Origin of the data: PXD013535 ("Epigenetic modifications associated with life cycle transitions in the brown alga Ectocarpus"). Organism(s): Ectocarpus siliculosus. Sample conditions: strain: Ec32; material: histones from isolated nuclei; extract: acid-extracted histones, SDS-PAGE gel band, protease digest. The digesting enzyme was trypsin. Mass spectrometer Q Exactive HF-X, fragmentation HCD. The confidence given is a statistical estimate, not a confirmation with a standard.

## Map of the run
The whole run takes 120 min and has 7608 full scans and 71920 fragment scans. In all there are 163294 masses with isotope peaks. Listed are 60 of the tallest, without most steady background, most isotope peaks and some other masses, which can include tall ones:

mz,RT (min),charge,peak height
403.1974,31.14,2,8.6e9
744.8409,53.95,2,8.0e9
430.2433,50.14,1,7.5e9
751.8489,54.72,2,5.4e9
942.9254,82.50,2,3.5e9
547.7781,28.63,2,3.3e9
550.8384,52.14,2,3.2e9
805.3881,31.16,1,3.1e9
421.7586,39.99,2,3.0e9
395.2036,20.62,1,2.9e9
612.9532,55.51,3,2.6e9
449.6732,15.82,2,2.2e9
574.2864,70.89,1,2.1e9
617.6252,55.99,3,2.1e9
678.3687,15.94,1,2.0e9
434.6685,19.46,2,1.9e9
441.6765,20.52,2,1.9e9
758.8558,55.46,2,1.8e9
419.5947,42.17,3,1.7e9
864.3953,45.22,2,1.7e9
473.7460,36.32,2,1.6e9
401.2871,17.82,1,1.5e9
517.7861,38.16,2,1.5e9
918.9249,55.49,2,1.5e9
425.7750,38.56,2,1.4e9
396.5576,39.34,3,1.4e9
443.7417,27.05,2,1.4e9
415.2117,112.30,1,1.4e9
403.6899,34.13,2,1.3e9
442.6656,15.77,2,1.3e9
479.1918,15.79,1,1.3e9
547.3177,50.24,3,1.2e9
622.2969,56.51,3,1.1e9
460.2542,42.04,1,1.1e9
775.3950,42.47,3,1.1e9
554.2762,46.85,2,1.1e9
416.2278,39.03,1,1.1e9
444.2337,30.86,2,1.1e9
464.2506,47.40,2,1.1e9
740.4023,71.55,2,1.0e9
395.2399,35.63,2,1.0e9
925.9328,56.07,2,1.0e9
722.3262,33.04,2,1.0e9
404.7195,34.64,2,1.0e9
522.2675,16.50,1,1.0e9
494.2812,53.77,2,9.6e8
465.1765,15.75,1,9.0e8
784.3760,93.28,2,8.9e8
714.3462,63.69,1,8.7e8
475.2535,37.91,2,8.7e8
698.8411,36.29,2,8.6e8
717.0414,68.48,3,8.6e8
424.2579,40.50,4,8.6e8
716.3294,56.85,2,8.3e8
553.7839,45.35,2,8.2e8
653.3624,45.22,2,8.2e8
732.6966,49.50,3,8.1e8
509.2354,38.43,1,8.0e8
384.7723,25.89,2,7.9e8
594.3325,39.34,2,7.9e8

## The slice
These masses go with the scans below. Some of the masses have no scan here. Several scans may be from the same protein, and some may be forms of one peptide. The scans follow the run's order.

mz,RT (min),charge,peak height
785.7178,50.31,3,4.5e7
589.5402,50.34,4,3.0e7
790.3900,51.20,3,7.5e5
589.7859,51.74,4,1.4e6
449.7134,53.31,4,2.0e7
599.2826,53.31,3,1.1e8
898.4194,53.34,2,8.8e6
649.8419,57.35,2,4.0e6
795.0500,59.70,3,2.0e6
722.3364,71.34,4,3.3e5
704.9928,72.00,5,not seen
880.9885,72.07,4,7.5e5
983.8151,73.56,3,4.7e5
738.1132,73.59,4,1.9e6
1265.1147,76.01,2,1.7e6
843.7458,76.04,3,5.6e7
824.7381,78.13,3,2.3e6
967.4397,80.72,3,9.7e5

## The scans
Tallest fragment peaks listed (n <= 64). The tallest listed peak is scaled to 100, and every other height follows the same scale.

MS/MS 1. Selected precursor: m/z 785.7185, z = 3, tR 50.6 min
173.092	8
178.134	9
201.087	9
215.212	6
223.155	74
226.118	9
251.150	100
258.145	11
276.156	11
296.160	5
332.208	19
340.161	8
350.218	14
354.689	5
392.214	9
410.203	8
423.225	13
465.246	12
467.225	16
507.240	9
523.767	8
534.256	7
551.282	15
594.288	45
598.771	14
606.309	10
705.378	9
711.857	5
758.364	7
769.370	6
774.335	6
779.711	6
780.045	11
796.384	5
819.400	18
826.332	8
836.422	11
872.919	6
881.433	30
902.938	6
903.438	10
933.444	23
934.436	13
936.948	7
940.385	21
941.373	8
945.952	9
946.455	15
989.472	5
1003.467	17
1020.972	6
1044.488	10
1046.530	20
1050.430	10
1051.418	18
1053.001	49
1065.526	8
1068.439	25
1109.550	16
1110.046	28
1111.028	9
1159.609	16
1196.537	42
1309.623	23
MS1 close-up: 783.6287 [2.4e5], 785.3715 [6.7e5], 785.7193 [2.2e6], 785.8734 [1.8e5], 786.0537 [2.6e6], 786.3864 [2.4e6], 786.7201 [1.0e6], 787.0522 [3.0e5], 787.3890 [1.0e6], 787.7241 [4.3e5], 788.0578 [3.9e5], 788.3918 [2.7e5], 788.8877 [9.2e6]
Proposed sequence: HLVDEPQNLIKQNC[Carbamidomethyl]DQFEK, confident, 99%
From: Albumin (ALB, P02769, Bos taurus), a common contaminant
Identified fragments: y(2) at 276.156; y(3) at 423.225; y(4) at 551.282; y(7) at 940.385; y(8) at 1068.439; y(9) at 1196.537; y(9)²⁺ at 598.771; y(10) at 1309.623; y(11)²⁺ at 711.857; y(14)²⁺ at 881.433; y(15)²⁺ at 945.952; y(16)²⁺ at 1003.467; y(17)²⁺ at 1053.001; y(18)²⁺ at 1109.550; b(2) at 251.150; b(3) at 350.218; b(4) at 465.246; b(5) at 594.288; b(7) at 819.400; b(7)²⁺ at 410.203; b(8) at 933.444; b(8)²⁺ at 467.225; b(9) at 1046.530; b(9)²⁺ at 523.767; b(10) at 1159.609; b(15)²⁺ at 902.938; y(2)-H2O at 258.145; y(4)-NH3 at 534.256; y(8)-H2O at 1050.430; y(8)-NH3 at 1051.418; y(14)-NH3²⁺ at 872.919; y(15)-H2O²⁺ at 936.948; y(17)-NH3²⁺ at 1044.488; b(3)-H2O at 332.208; b(14)-H2O²⁺ at 836.422; a(2) at 223.155; parent-H2O³⁺ at 779.711; parent-NH3³⁺ at 780.045; internal PQ at 226.118; internal PQN at 340.161; b(15)²⁺ isotope at 903.438; y(15)²⁺ isotope at 946.455; y(18)²⁺ isotope at 1110.046

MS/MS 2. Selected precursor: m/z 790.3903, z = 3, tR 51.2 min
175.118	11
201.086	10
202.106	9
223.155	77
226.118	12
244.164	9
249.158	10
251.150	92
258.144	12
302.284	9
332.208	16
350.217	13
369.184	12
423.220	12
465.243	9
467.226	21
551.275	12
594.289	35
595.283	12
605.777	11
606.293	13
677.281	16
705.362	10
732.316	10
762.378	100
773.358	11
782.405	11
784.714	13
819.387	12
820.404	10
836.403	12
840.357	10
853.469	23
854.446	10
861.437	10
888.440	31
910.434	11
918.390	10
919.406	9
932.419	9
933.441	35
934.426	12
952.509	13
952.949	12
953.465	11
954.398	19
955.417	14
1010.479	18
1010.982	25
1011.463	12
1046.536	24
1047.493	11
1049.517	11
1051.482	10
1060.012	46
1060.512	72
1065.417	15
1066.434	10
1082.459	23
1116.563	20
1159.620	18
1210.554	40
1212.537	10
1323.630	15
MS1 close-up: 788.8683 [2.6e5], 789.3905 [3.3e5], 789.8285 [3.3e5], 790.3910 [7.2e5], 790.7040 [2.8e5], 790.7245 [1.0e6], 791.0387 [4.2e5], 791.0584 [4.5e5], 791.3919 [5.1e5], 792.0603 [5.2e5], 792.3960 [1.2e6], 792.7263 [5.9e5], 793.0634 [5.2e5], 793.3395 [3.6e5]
Against scan 1, the neutral mass is about 14.02 Da heavier. Shared peaks include scan 1's b(5), b(7), b(8), b(8)²⁺, b(9), b(10), y(3) and y(4). Shifted by that mass, divided by the ion's charge: scan 1's y(7) to 954.398, y(8) to 1082.459, y(9) to 1210.554, y(9)²⁺ to 605.777, y(10) to 1323.630.
Proposed sequence: HLVDEPQNLIKQNC[Carbamidomethyl]D[Methyl]QFEK, fairly confident, 95%
From: Albumin (ALB, P02769, Bos taurus), a common contaminant
Identified fragments: y(3) at 423.220; y(4) at 551.275; y(6) at 840.357; y(7) at 954.398; y(8) at 1082.459; y(9) at 1210.554; y(9)²⁺ at 605.777; y(10) at 1323.630; y(14)²⁺ at 888.440; y(15)²⁺ at 952.949; y(16)²⁺ at 1010.479; y(17)²⁺ at 1060.012; y(18)²⁺ at 1116.563; b(2) at 251.150; b(3) at 350.217; b(4) at 465.243; b(5) at 594.289; b(7) at 819.387; b(8) at 933.441; b(8)²⁺ at 467.226; b(9) at 1046.536; b(10) at 1159.620; b(17)²⁺ at 1047.493; y(2)-H2O at 258.144; y(8)-NH3 at 1065.417; y(17)-NH3²⁺ at 1051.482; b(3)-H2O at 332.208; b(14)-H2O²⁺ at 836.403; a(2) at 223.155; parent-NH3³⁺ at 784.714; internal PQ at 226.118; y(16)²⁺ isotope at 1010.982; y(17)²⁺ isotope at 1060.512

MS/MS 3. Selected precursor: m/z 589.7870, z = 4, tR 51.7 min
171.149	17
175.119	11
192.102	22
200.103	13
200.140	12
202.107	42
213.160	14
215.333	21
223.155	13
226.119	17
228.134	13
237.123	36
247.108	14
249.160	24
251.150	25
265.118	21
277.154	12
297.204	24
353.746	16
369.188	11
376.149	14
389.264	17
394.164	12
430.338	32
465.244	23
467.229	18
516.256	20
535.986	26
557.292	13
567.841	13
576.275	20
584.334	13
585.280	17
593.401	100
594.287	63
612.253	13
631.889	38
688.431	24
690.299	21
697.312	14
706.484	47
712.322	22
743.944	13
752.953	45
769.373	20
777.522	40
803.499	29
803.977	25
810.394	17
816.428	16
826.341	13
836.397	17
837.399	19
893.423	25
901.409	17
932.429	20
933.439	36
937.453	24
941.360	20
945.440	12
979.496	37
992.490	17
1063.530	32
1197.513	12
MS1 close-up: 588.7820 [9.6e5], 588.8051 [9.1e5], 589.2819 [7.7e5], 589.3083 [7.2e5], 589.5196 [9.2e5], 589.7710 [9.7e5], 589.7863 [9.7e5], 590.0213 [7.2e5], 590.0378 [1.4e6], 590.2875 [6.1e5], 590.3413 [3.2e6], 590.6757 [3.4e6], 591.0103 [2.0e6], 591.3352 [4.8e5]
Against scan 1, the neutral mass is about 0.99 Da heavier. Shared peaks include that scan's b(2), b(4), b(5), b(8) and b(8)²⁺. Moved by the same mass: scan 1's y(7) to 941.360, y(9) to 1197.513.
Proposed sequence: HLVDEPQNLIKQN[Deamidated]C[Carbamidomethyl]DQFEK, leaning, 80%; HLVDEPQNLIKQ[Deamidated]NC[Carbamidomethyl]DQFEK, doubtful, 5%
The site of the modification is ambiguous.
From: Albumin (ALB, P02769, Bos taurus), a common contaminant
Identified fragments, assuming the first: y(6) at 826.341; y(7) at 941.360; y(9) at 1197.513; y(12)²⁺ at 769.373; b(2) at 251.150; b(4) at 465.244; b(5) at 594.287; b(8) at 933.439; b(8)²⁺ at 467.229; y(15)-H2O²⁺ at 937.453; b(5)-H2O at 576.275; b(14)-NH3²⁺ at 837.399; a(2) at 223.155; parent-H2O⁴⁺ at 585.280

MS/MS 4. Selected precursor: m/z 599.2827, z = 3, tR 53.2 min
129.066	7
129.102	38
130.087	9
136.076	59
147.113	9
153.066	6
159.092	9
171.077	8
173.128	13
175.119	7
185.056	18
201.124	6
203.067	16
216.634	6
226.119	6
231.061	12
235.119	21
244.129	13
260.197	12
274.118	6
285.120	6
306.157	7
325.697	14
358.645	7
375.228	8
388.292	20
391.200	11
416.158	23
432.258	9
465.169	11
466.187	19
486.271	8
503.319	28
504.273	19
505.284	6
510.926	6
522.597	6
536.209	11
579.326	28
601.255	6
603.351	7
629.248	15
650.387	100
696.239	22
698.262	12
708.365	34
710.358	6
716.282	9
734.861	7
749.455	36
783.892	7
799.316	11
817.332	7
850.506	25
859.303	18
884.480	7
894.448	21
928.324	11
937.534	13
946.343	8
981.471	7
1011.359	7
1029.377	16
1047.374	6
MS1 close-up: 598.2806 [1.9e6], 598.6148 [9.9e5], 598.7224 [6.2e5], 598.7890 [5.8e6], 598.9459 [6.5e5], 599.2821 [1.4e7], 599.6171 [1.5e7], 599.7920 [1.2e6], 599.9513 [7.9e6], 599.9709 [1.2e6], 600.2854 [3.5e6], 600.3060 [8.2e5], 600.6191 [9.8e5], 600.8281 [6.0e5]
Proposed sequence: DDPHAC[Carbamidomethyl]YSTVFDKLK, confident, 99%
From: Albumin (ALB, P02769, Bos taurus), a common contaminant
Identified fragments: y(1) at 147.113; y(2) at 260.197; y(3) at 388.292; y(4) at 503.319; y(5) at 650.387; y(5)²⁺ at 325.697; y(6) at 749.455; y(6)²⁺ at 375.228; y(7) at 850.506; y(8) at 937.534; y(12)²⁺ at 734.861; y(13)³⁺ at 522.597; b(2) at 231.061; b(4) at 465.169; b(5) at 536.209; b(6) at 696.239; b(7) at 859.303; b(8) at 946.343; b(9) at 1047.374; y(1)-H2O at 129.102; y(1)-NH3 at 130.087; b(8)-H2O at 928.324; b(9)-H2O at 1029.377; a(2) at 203.067; internal TV-CO at 173.128; internal TV at 201.124; internal PH at 235.119; internal DK at 244.129; internal PHA at 306.157; internal FDK at 391.200; internal PHAC[Carbamidomethyl] at 466.187; internal PHAC[Carbamidomethyl]Y at 629.248; internal PHAC[Carbamidomethyl]YS at 716.282; imm Y at 136.076
Probably co-isolated: AGSSWEFSAVR, 2+, precursor 598.79. Ions: b(2) at 129.066; y(1) at 175.119; y(4) at 432.258; y(5) at 579.326; y(6) at 708.365; y(7) at 894.448

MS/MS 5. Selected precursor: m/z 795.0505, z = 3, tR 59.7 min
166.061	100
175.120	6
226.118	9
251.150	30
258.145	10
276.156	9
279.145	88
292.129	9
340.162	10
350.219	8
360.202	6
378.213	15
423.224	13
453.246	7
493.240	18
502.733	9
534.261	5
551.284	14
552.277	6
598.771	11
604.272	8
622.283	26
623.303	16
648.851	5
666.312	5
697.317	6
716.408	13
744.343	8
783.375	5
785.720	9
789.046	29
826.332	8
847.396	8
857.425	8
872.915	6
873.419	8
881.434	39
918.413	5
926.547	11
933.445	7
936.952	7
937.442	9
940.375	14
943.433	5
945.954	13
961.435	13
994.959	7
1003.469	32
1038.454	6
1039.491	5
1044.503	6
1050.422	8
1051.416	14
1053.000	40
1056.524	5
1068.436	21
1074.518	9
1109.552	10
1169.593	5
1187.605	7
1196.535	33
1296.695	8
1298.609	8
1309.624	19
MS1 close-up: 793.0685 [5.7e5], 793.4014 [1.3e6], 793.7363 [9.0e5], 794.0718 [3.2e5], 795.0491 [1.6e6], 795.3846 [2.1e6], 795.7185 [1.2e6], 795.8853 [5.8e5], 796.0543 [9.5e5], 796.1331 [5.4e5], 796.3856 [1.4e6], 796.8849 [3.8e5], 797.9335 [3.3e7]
Relative to scan 1, the neutral mass is about 28.00 Da heavier. Shared peaks include scan 1's y(9), y(9)²⁺, y(10), y(14)²⁺, y(15)²⁺, y(16)²⁺, y(17)²⁺ and y(18)²⁺. Moved by the same mass: that scan's b(2) to 279.145, b(3) to 378.213, b(4) to 493.240, b(5) to 622.283, b(7) to 847.396.
Proposed sequence: [Formyl]-HLVDEPQNLIKQNC[Carbamidomethyl]DQFEK, fairly confident, 85%
From: Albumin (ALB, P02769, Bos taurus), a common contaminant
Identified fragments: y(2) at 276.156; y(3) at 423.224; y(4) at 551.284; y(5) at 666.312; y(6) at 826.332; y(7) at 940.375; y(8) at 1068.436; y(9) at 1196.535; y(9)²⁺ at 598.771; y(10) at 1309.624; y(14)²⁺ at 881.434; y(15)²⁺ at 945.954; y(16)²⁺ at 1003.469; y(17)²⁺ at 1053.000; y(18)²⁺ at 1109.552; b(1) at 166.061; b(2) at 279.145; b(3) at 378.213; b(4) at 493.240; b(5) at 622.283; b(7) at 847.396; b(8) at 961.435; b(9) at 1074.518; b(10) at 1187.605; y(2)-H2O at 258.145; y(4)-NH3 at 534.261; y(8)-H2O at 1050.422; y(8)-NH3 at 1051.416; y(14)-NH3²⁺ at 872.915; y(15)-H2O²⁺ at 936.952; y(15)-NH3²⁺ at 937.442; y(16)-NH3²⁺ at 994.959; b(3)-H2O at 360.202; b(5)-H2O at 604.272; b(8)-H2O at 943.433; b(10)-H2O at 1169.593; a(2) at 251.150; a(3) at 350.219; a(8) at 933.445; parent-H2O³⁺ at 789.046; internal PQ at 226.118; internal PQN at 340.162; internal PQNL at 453.246; y(14)-NH3²⁺ isotope at 873.419

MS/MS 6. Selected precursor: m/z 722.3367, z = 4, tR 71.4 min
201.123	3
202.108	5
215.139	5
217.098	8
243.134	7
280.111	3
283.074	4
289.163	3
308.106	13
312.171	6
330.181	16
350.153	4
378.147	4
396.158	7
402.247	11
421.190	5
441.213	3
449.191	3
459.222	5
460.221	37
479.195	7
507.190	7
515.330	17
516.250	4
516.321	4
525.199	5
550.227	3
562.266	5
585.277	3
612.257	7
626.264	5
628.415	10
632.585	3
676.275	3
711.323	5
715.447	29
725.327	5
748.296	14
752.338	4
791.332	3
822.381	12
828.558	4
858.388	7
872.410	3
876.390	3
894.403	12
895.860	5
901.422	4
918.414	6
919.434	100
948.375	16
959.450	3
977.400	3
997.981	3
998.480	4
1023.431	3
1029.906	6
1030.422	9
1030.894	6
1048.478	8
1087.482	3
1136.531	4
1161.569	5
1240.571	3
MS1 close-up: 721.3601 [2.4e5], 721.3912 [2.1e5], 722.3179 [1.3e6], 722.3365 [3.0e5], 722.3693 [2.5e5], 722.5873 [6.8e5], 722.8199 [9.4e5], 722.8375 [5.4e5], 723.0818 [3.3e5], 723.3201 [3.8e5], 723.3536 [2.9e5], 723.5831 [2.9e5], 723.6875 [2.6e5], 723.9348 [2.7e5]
Proposed sequence: C[Carbamidomethyl]C[Carbamidomethyl]TKPESER[Methyl]MPC[Carbamidomethyl]TEDYLSLILNR, tentative, 50%; C[Carbamidomethyl]C[Carbamidomethyl]TK[Methyl]PESERMPC[Carbamidomethyl]TEDYLSLILNR, tentative, 40%
The site of the modification is ambiguous.
From: Albumin (ALB, P02769, Bos taurus), a common contaminant
Identified fragments, assuming the first: y(2) at 289.163; y(3) at 402.247; y(4) at 515.330; y(5) at 628.415; y(6) at 715.447; b(15)²⁺ at 948.375; b(15)³⁺ at 632.585; b(16)²⁺ at 1029.906

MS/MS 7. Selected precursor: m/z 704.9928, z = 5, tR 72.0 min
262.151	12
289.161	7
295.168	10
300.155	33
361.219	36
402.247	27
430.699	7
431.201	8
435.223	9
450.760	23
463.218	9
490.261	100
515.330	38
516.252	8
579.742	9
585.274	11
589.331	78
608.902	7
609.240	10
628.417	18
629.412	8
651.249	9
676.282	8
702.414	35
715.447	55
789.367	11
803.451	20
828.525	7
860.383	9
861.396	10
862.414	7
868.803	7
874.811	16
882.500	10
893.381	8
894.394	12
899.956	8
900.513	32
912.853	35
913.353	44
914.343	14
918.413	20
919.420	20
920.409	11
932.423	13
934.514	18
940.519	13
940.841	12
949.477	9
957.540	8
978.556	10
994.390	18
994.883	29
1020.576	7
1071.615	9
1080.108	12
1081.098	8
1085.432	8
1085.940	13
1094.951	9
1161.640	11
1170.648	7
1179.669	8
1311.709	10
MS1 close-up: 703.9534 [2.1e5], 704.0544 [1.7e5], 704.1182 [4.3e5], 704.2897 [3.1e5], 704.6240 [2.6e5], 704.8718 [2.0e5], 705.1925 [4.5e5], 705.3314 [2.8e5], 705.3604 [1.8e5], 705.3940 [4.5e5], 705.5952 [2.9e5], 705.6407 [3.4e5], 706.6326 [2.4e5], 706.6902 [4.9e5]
Proposed sequence: LGEYGFQNALIVRYTRKVPQVSTPTLVEVSR, fairly confident, 90%
From: Albumin (ALB, P02769, Bos taurus), a common contaminant
Identified fragments: y(2) at 262.151; y(3) at 361.219; y(4) at 490.261; y(5) at 589.331; y(5)²⁺ at 295.168; y(6) at 702.414; y(8) at 900.513; y(8)²⁺ at 450.760; b(3) at 300.155; b(4) at 463.218; b(25)³⁺ at 940.519; y(8)-H2O at 882.500; a(4) at 435.223

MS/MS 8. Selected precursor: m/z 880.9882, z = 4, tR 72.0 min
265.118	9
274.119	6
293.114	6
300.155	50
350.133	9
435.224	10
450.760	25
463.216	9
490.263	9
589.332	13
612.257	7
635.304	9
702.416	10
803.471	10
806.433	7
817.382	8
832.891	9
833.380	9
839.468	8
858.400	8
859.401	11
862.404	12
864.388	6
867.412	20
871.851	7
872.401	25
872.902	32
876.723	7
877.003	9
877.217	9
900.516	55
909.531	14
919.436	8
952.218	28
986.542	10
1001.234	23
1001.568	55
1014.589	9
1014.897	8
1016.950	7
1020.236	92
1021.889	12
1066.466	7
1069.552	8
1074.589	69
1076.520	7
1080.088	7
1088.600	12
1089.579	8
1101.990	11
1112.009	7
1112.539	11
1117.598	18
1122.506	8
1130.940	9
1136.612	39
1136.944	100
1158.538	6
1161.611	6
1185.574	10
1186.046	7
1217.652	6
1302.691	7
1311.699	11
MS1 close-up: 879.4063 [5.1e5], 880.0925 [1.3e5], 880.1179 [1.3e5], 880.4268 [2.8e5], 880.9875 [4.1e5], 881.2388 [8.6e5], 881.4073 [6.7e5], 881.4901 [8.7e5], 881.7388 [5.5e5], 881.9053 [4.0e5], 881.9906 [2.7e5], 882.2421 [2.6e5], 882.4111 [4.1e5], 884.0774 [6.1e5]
Same neutral mass as scan 7, in a different charge state and at about the same time. Shared peaks include that scan's b(3), b(4), y(4), y(5), y(6), y(8) and y(8)²⁺.
Proposed sequence: LGEYGFQNALIVRYTRKVPQVSTPTLVEVSR, fairly confident, 90%
From: Albumin (ALB, P02769, Bos taurus), a common contaminant
Identified fragments: y(4) at 490.263; y(5) at 589.332; y(6) at 702.416; y(7) at 803.471; y(8) at 900.516; y(8)²⁺ at 450.760; y(9) at 1001.568; y(10) at 1088.600; y(24)³⁺ at 909.531; y(25)³⁺ at 952.218; y(26)³⁺ at 1001.234; y(27)³⁺ at 1020.236; y(28)³⁺ at 1074.589; y(29)³⁺ at 1117.598; y(30)³⁺ at 1136.612; b(3) at 300.155; b(4) at 463.216; b(10)-NH3 at 1076.520; b(23)-NH3²⁺ at 1302.691; a(4) at 435.224; parent-NH3⁴⁺ at 876.723; internal YT at 265.118; internal EY at 293.114; internal GEY at 350.133; y(30)³⁺ isotope at 1136.944

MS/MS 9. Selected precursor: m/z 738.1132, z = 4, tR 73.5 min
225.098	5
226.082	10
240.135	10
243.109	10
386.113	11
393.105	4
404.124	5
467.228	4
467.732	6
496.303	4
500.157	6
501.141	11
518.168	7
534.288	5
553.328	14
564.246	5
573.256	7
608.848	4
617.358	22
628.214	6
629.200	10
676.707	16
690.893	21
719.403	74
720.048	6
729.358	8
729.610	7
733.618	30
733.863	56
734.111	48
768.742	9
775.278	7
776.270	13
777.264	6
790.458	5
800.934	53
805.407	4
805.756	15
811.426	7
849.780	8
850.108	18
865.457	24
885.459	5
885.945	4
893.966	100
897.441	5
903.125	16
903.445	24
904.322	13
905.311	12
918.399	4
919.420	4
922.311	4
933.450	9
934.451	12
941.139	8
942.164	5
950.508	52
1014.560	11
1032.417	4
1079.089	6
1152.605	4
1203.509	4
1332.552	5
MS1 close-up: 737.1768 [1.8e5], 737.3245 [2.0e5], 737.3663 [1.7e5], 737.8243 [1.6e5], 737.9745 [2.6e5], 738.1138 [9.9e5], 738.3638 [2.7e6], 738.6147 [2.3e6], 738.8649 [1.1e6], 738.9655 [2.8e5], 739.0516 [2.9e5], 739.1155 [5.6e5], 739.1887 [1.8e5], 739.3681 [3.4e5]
Proposed sequence: QNC[Carbamidomethyl]DQFEKLGEYGFQNALIVRYTR, confident, 99%
From: Albumin (ALB, P02769, Bos taurus), a common contaminant
Identified fragments: y(8)²⁺ at 496.303; y(9)²⁺ at 553.328; y(10)²⁺ at 617.358; y(11)²⁺ at 690.893; y(12)²⁺ at 719.403; y(13)²⁺ at 800.934; y(13)³⁺ at 534.288; y(14)²⁺ at 865.457; y(15)²⁺ at 893.966; y(16)²⁺ at 950.508; y(17)²⁺ at 1014.560; y(17)³⁺ at 676.707; y(18)²⁺ at 1079.089; y(19)²⁺ at 1152.605; y(19)³⁺ at 768.742; y(20)³⁺ at 811.426; y(21)³⁺ at 849.780; y(22)³⁺ at 903.125; y(23)³⁺ at 941.139; b(2) at 243.109; b(4) at 518.168; y(6)-NH3 at 790.458; y(10)-NH3²⁺ at 608.848; y(15)-NH3²⁺ at 885.459; b(2)-H2O at 225.098; b(2)-NH3 at 226.082; b(3)-NH3 at 386.113; b(4)-H2O at 500.157; b(4)-NH3 at 501.141; b(5)-H2O at 628.214; b(5)-NH3 at 629.200; b(6)-H2O at 775.278; b(6)-NH3 at 776.270; b(7)-H2O at 904.322; b(7)-NH3 at 905.311; b(8)-H2O at 1032.417; b(9)-H2O²⁺ at 573.256; b(10)-NH3 at 1203.509; b(11)-NH3 at 1332.552; parent-H2O⁴⁺ at 733.618; parent-NH3⁴⁺ at 733.863; internal C[Carbamidomethyl]DQ at 404.124; parent-NH3⁴⁺ isotope at 734.111; y(21)³⁺ isotope at 850.108

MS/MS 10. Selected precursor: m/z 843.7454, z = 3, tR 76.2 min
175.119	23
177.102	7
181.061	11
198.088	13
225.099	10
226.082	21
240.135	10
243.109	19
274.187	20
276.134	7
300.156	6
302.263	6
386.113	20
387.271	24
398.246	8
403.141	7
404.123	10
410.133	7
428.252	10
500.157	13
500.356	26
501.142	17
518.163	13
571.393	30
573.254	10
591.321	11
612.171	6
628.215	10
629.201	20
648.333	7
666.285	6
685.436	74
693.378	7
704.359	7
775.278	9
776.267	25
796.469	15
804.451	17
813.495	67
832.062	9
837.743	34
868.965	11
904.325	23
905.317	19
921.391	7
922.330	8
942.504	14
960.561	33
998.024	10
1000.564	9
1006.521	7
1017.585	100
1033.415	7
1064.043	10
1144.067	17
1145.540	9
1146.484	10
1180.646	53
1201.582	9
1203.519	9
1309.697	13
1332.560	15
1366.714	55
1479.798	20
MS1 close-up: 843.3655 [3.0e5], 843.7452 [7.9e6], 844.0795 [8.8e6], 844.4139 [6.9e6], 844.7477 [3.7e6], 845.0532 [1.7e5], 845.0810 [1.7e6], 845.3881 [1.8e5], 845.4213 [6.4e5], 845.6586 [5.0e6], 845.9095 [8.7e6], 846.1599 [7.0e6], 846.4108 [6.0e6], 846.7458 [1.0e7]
Against scan 9, the neutral mass is about 420.21 Da lighter. Shared peaks include that scan's b(2) and b(4). Shifted by that mass, divided by the ion's charge: scan 9's y(17)²⁺ to 804.451 (y(14)²⁺ here), y(18)²⁺ to 868.965 (y(15)²⁺ here), y(19)²⁺ to 942.504 (y(16)²⁺ here).
Proposed sequence: QNC[Carbamidomethyl]DQFEKLGEYGFQNALIVR, confident, 99%
From: Albumin (ALB, P02769, Bos taurus), a common contaminant
Identified fragments: y(1) at 175.119; y(2) at 274.187; y(3) at 387.271; y(4) at 500.356; y(5) at 571.393; y(6) at 685.436; y(7) at 813.495; y(8) at 960.561; y(9) at 1017.585; y(10) at 1180.646; y(11) at 1309.697; y(12) at 1366.714; y(13) at 1479.798; y(14)²⁺ at 804.451; y(15)²⁺ at 868.965; y(16)²⁺ at 942.504; y(18)²⁺ at 1064.043; y(19)²⁺ at 1144.067; b(2) at 243.109; b(3) at 403.141; b(4) at 518.163; b(7) at 922.330; y(7)-NH3 at 796.469; y(9)-NH3 at 1000.564; y(17)-NH3²⁺ at 998.024; b(2)-H2O at 225.099; b(2)-NH3 at 226.082; b(3)-NH3 at 386.113; b(4)-H2O at 500.157; b(4)-NH3 at 501.142; b(5)-H2O at 628.215; b(5)-NH3 at 629.201; b(6)-H2O at 775.278; b(6)-NH3 at 776.267; b(7)-H2O at 904.325; b(7)-NH3 at 905.317; b(8)-NH3 at 1033.415; b(9)-NH3 at 1146.484; b(9)-H2O²⁺ at 573.254; b(10)-NH3 at 1203.519; b(11)-NH3 at 1332.560; b(11)-H2O²⁺ at 666.285; parent-H2O³⁺ at 837.743; internal QF at 276.134; internal LGE at 300.156; internal C[Carbamidomethyl]DQ at 404.123; internal EKLG at 428.252

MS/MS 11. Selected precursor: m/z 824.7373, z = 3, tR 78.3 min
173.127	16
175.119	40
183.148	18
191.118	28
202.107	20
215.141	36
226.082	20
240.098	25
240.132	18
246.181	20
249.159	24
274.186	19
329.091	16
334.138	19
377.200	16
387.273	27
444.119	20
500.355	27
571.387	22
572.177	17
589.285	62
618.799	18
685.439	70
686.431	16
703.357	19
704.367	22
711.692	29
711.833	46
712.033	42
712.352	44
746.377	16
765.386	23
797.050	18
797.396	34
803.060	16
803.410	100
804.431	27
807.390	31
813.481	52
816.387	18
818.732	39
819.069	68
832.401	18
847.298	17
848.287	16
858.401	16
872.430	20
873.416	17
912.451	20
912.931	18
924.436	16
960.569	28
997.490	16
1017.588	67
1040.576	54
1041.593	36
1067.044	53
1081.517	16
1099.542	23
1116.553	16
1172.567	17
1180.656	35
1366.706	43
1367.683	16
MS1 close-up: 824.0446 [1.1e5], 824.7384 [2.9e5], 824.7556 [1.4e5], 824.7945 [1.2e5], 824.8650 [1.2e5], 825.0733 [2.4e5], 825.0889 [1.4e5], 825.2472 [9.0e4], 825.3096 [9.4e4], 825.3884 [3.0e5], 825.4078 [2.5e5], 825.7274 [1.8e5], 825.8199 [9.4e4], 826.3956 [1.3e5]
Compared with scan 10, this peptide measures about 57.02 Da lighter. Recurring here: that scan's y(4), y(5), y(6), y(7), y(8), y(9), y(10) and y(12).
Proposed sequence: QNCDQFEKLGEYGFQNALIVR, confident, 99%
From: Albumin (ALB, P02769, Bos taurus), a common contaminant
Identified fragments: y(1) at 175.119; y(2) at 274.186; y(3) at 387.273; y(4) at 500.355; y(5) at 571.387; y(6) at 685.439; y(7) at 813.481; y(8) at 960.569; y(9) at 1017.588; y(10) at 1180.656; y(12) at 1366.706; y(20)²⁺ at 1172.567; b(2)-NH3 at 226.082; b(3)-NH3 at 329.091; b(4)-NH3 at 444.119; b(5)-NH3 at 572.177; b(7)-H2O at 847.298; b(7)-NH3 at 848.287; parent-H2O³⁺ at 818.732; parent-NH3³⁺ at 819.069

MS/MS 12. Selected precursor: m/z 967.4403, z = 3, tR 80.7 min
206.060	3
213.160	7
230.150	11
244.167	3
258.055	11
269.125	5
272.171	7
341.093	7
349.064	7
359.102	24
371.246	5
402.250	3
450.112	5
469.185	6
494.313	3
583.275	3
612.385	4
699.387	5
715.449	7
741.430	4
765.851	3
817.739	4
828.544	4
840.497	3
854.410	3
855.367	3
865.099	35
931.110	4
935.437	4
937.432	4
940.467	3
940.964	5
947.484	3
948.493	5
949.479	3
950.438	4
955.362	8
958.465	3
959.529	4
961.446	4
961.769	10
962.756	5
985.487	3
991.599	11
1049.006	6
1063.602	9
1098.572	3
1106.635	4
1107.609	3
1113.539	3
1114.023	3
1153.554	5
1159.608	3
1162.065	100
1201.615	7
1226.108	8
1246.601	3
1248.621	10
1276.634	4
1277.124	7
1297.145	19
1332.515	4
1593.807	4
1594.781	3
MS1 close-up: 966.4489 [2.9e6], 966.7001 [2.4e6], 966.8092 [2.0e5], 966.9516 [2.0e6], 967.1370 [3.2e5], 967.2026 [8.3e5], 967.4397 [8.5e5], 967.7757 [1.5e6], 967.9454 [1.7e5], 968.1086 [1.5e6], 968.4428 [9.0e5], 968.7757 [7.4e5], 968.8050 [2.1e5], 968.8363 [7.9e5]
Proposed sequence: [Formyl]-C[Carbamidomethyl]C[Carbamidomethyl]TKPESERMPC[Carbamidomethyl]TEDYLSLILNR, fairly confident, 90%
From: Albumin (ALB, P02769, Bos taurus), a common contaminant
Identified fragments: y(3) at 402.250; y(6) at 715.449; y(7) at 828.544; y(8) at 991.599; y(9) at 1106.635; y(13) at 1593.807; y(15)²⁺ at 940.964; y(17)²⁺ at 1049.006; y(18)²⁺ at 1113.539; y(19)²⁺ at 1162.065; y(20)²⁺ at 1226.108; y(20)³⁺ at 817.739; y(21)²⁺ at 1276.634; b(2) at 349.064; b(3) at 450.112; b(15)²⁺ at 955.362; y(14)-NH3²⁺ at 854.410; y(19)-NH3²⁺ at 1153.554; parent-H2O³⁺ at 961.446; parent-NH3³⁺ at 961.769; internal TK at 230.150

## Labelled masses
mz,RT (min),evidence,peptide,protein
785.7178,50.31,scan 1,HLVDEPQNLIKQNC[Carbamidomethyl]DQFEK,"ALB of Bos taurus, a contaminant"
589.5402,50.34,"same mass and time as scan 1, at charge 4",HLVDEPQNLIKQNC[Carbamidomethyl]DQFEK,"ALB of Bos taurus, a contaminant"
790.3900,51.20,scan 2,HLVDEPQNLIKQNC[Carbamidomethyl]D[Methyl]QFEK,"ALB of Bos taurus, a contaminant"
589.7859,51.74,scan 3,HLVDEPQNLIKQN[Deamidated]C[Carbamidomethyl]DQFEK (site uncertain),"ALB of Bos taurus, a contaminant"
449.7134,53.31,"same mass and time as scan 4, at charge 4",DDPHAC[Carbamidomethyl]YSTVFDKLK,"ALB of Bos taurus, a contaminant"
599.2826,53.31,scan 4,DDPHAC[Carbamidomethyl]YSTVFDKLK,"ALB of Bos taurus, a contaminant"
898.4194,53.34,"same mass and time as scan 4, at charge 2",DDPHAC[Carbamidomethyl]YSTVFDKLK,"ALB of Bos taurus, a contaminant"
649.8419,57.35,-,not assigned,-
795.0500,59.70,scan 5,[Formyl]-HLVDEPQNLIKQNC[Carbamidomethyl]DQFEK,"ALB of Bos taurus, a contaminant"
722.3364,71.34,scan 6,C[Carbamidomethyl]C[Carbamidomethyl]TKPESER[Methyl]MPC[Carbamidomethyl]TEDYLSLILNR (site uncertain),"ALB of Bos taurus, a contaminant"
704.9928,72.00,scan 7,LGEYGFQNALIVRYTRKVPQVSTPTLVEVSR,"ALB of Bos taurus, a contaminant"
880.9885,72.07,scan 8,LGEYGFQNALIVRYTRKVPQVSTPTLVEVSR,"ALB of Bos taurus, a contaminant"
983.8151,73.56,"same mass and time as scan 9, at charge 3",QNC[Carbamidomethyl]DQFEKLGEYGFQNALIVRYTR,"ALB of Bos taurus, a contaminant"
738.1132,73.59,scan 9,QNC[Carbamidomethyl]DQFEKLGEYGFQNALIVRYTR,"ALB of Bos taurus, a contaminant"
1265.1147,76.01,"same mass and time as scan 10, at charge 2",QNC[Carbamidomethyl]DQFEKLGEYGFQNALIVR,"ALB of Bos taurus, a contaminant"
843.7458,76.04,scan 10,QNC[Carbamidomethyl]DQFEKLGEYGFQNALIVR,"ALB of Bos taurus, a contaminant"
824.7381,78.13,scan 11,QNCDQFEKLGEYGFQNALIVR,"ALB of Bos taurus, a contaminant"
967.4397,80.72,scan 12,[Formyl]-C[Carbamidomethyl]C[Carbamidomethyl]TKPESERMPC[Carbamidomethyl]TEDYLSLILNR,"ALB of Bos taurus, a contaminant"

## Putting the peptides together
- Scans 1, 2, 3, 4, 5, 6, 7, 8, 9, 10, 11 and 12: 6 peptides of Albumin (ALB, P02769, Bos taurus), a common contaminant. These scans cover residues 387-451 and 460-482 of its 607 residues.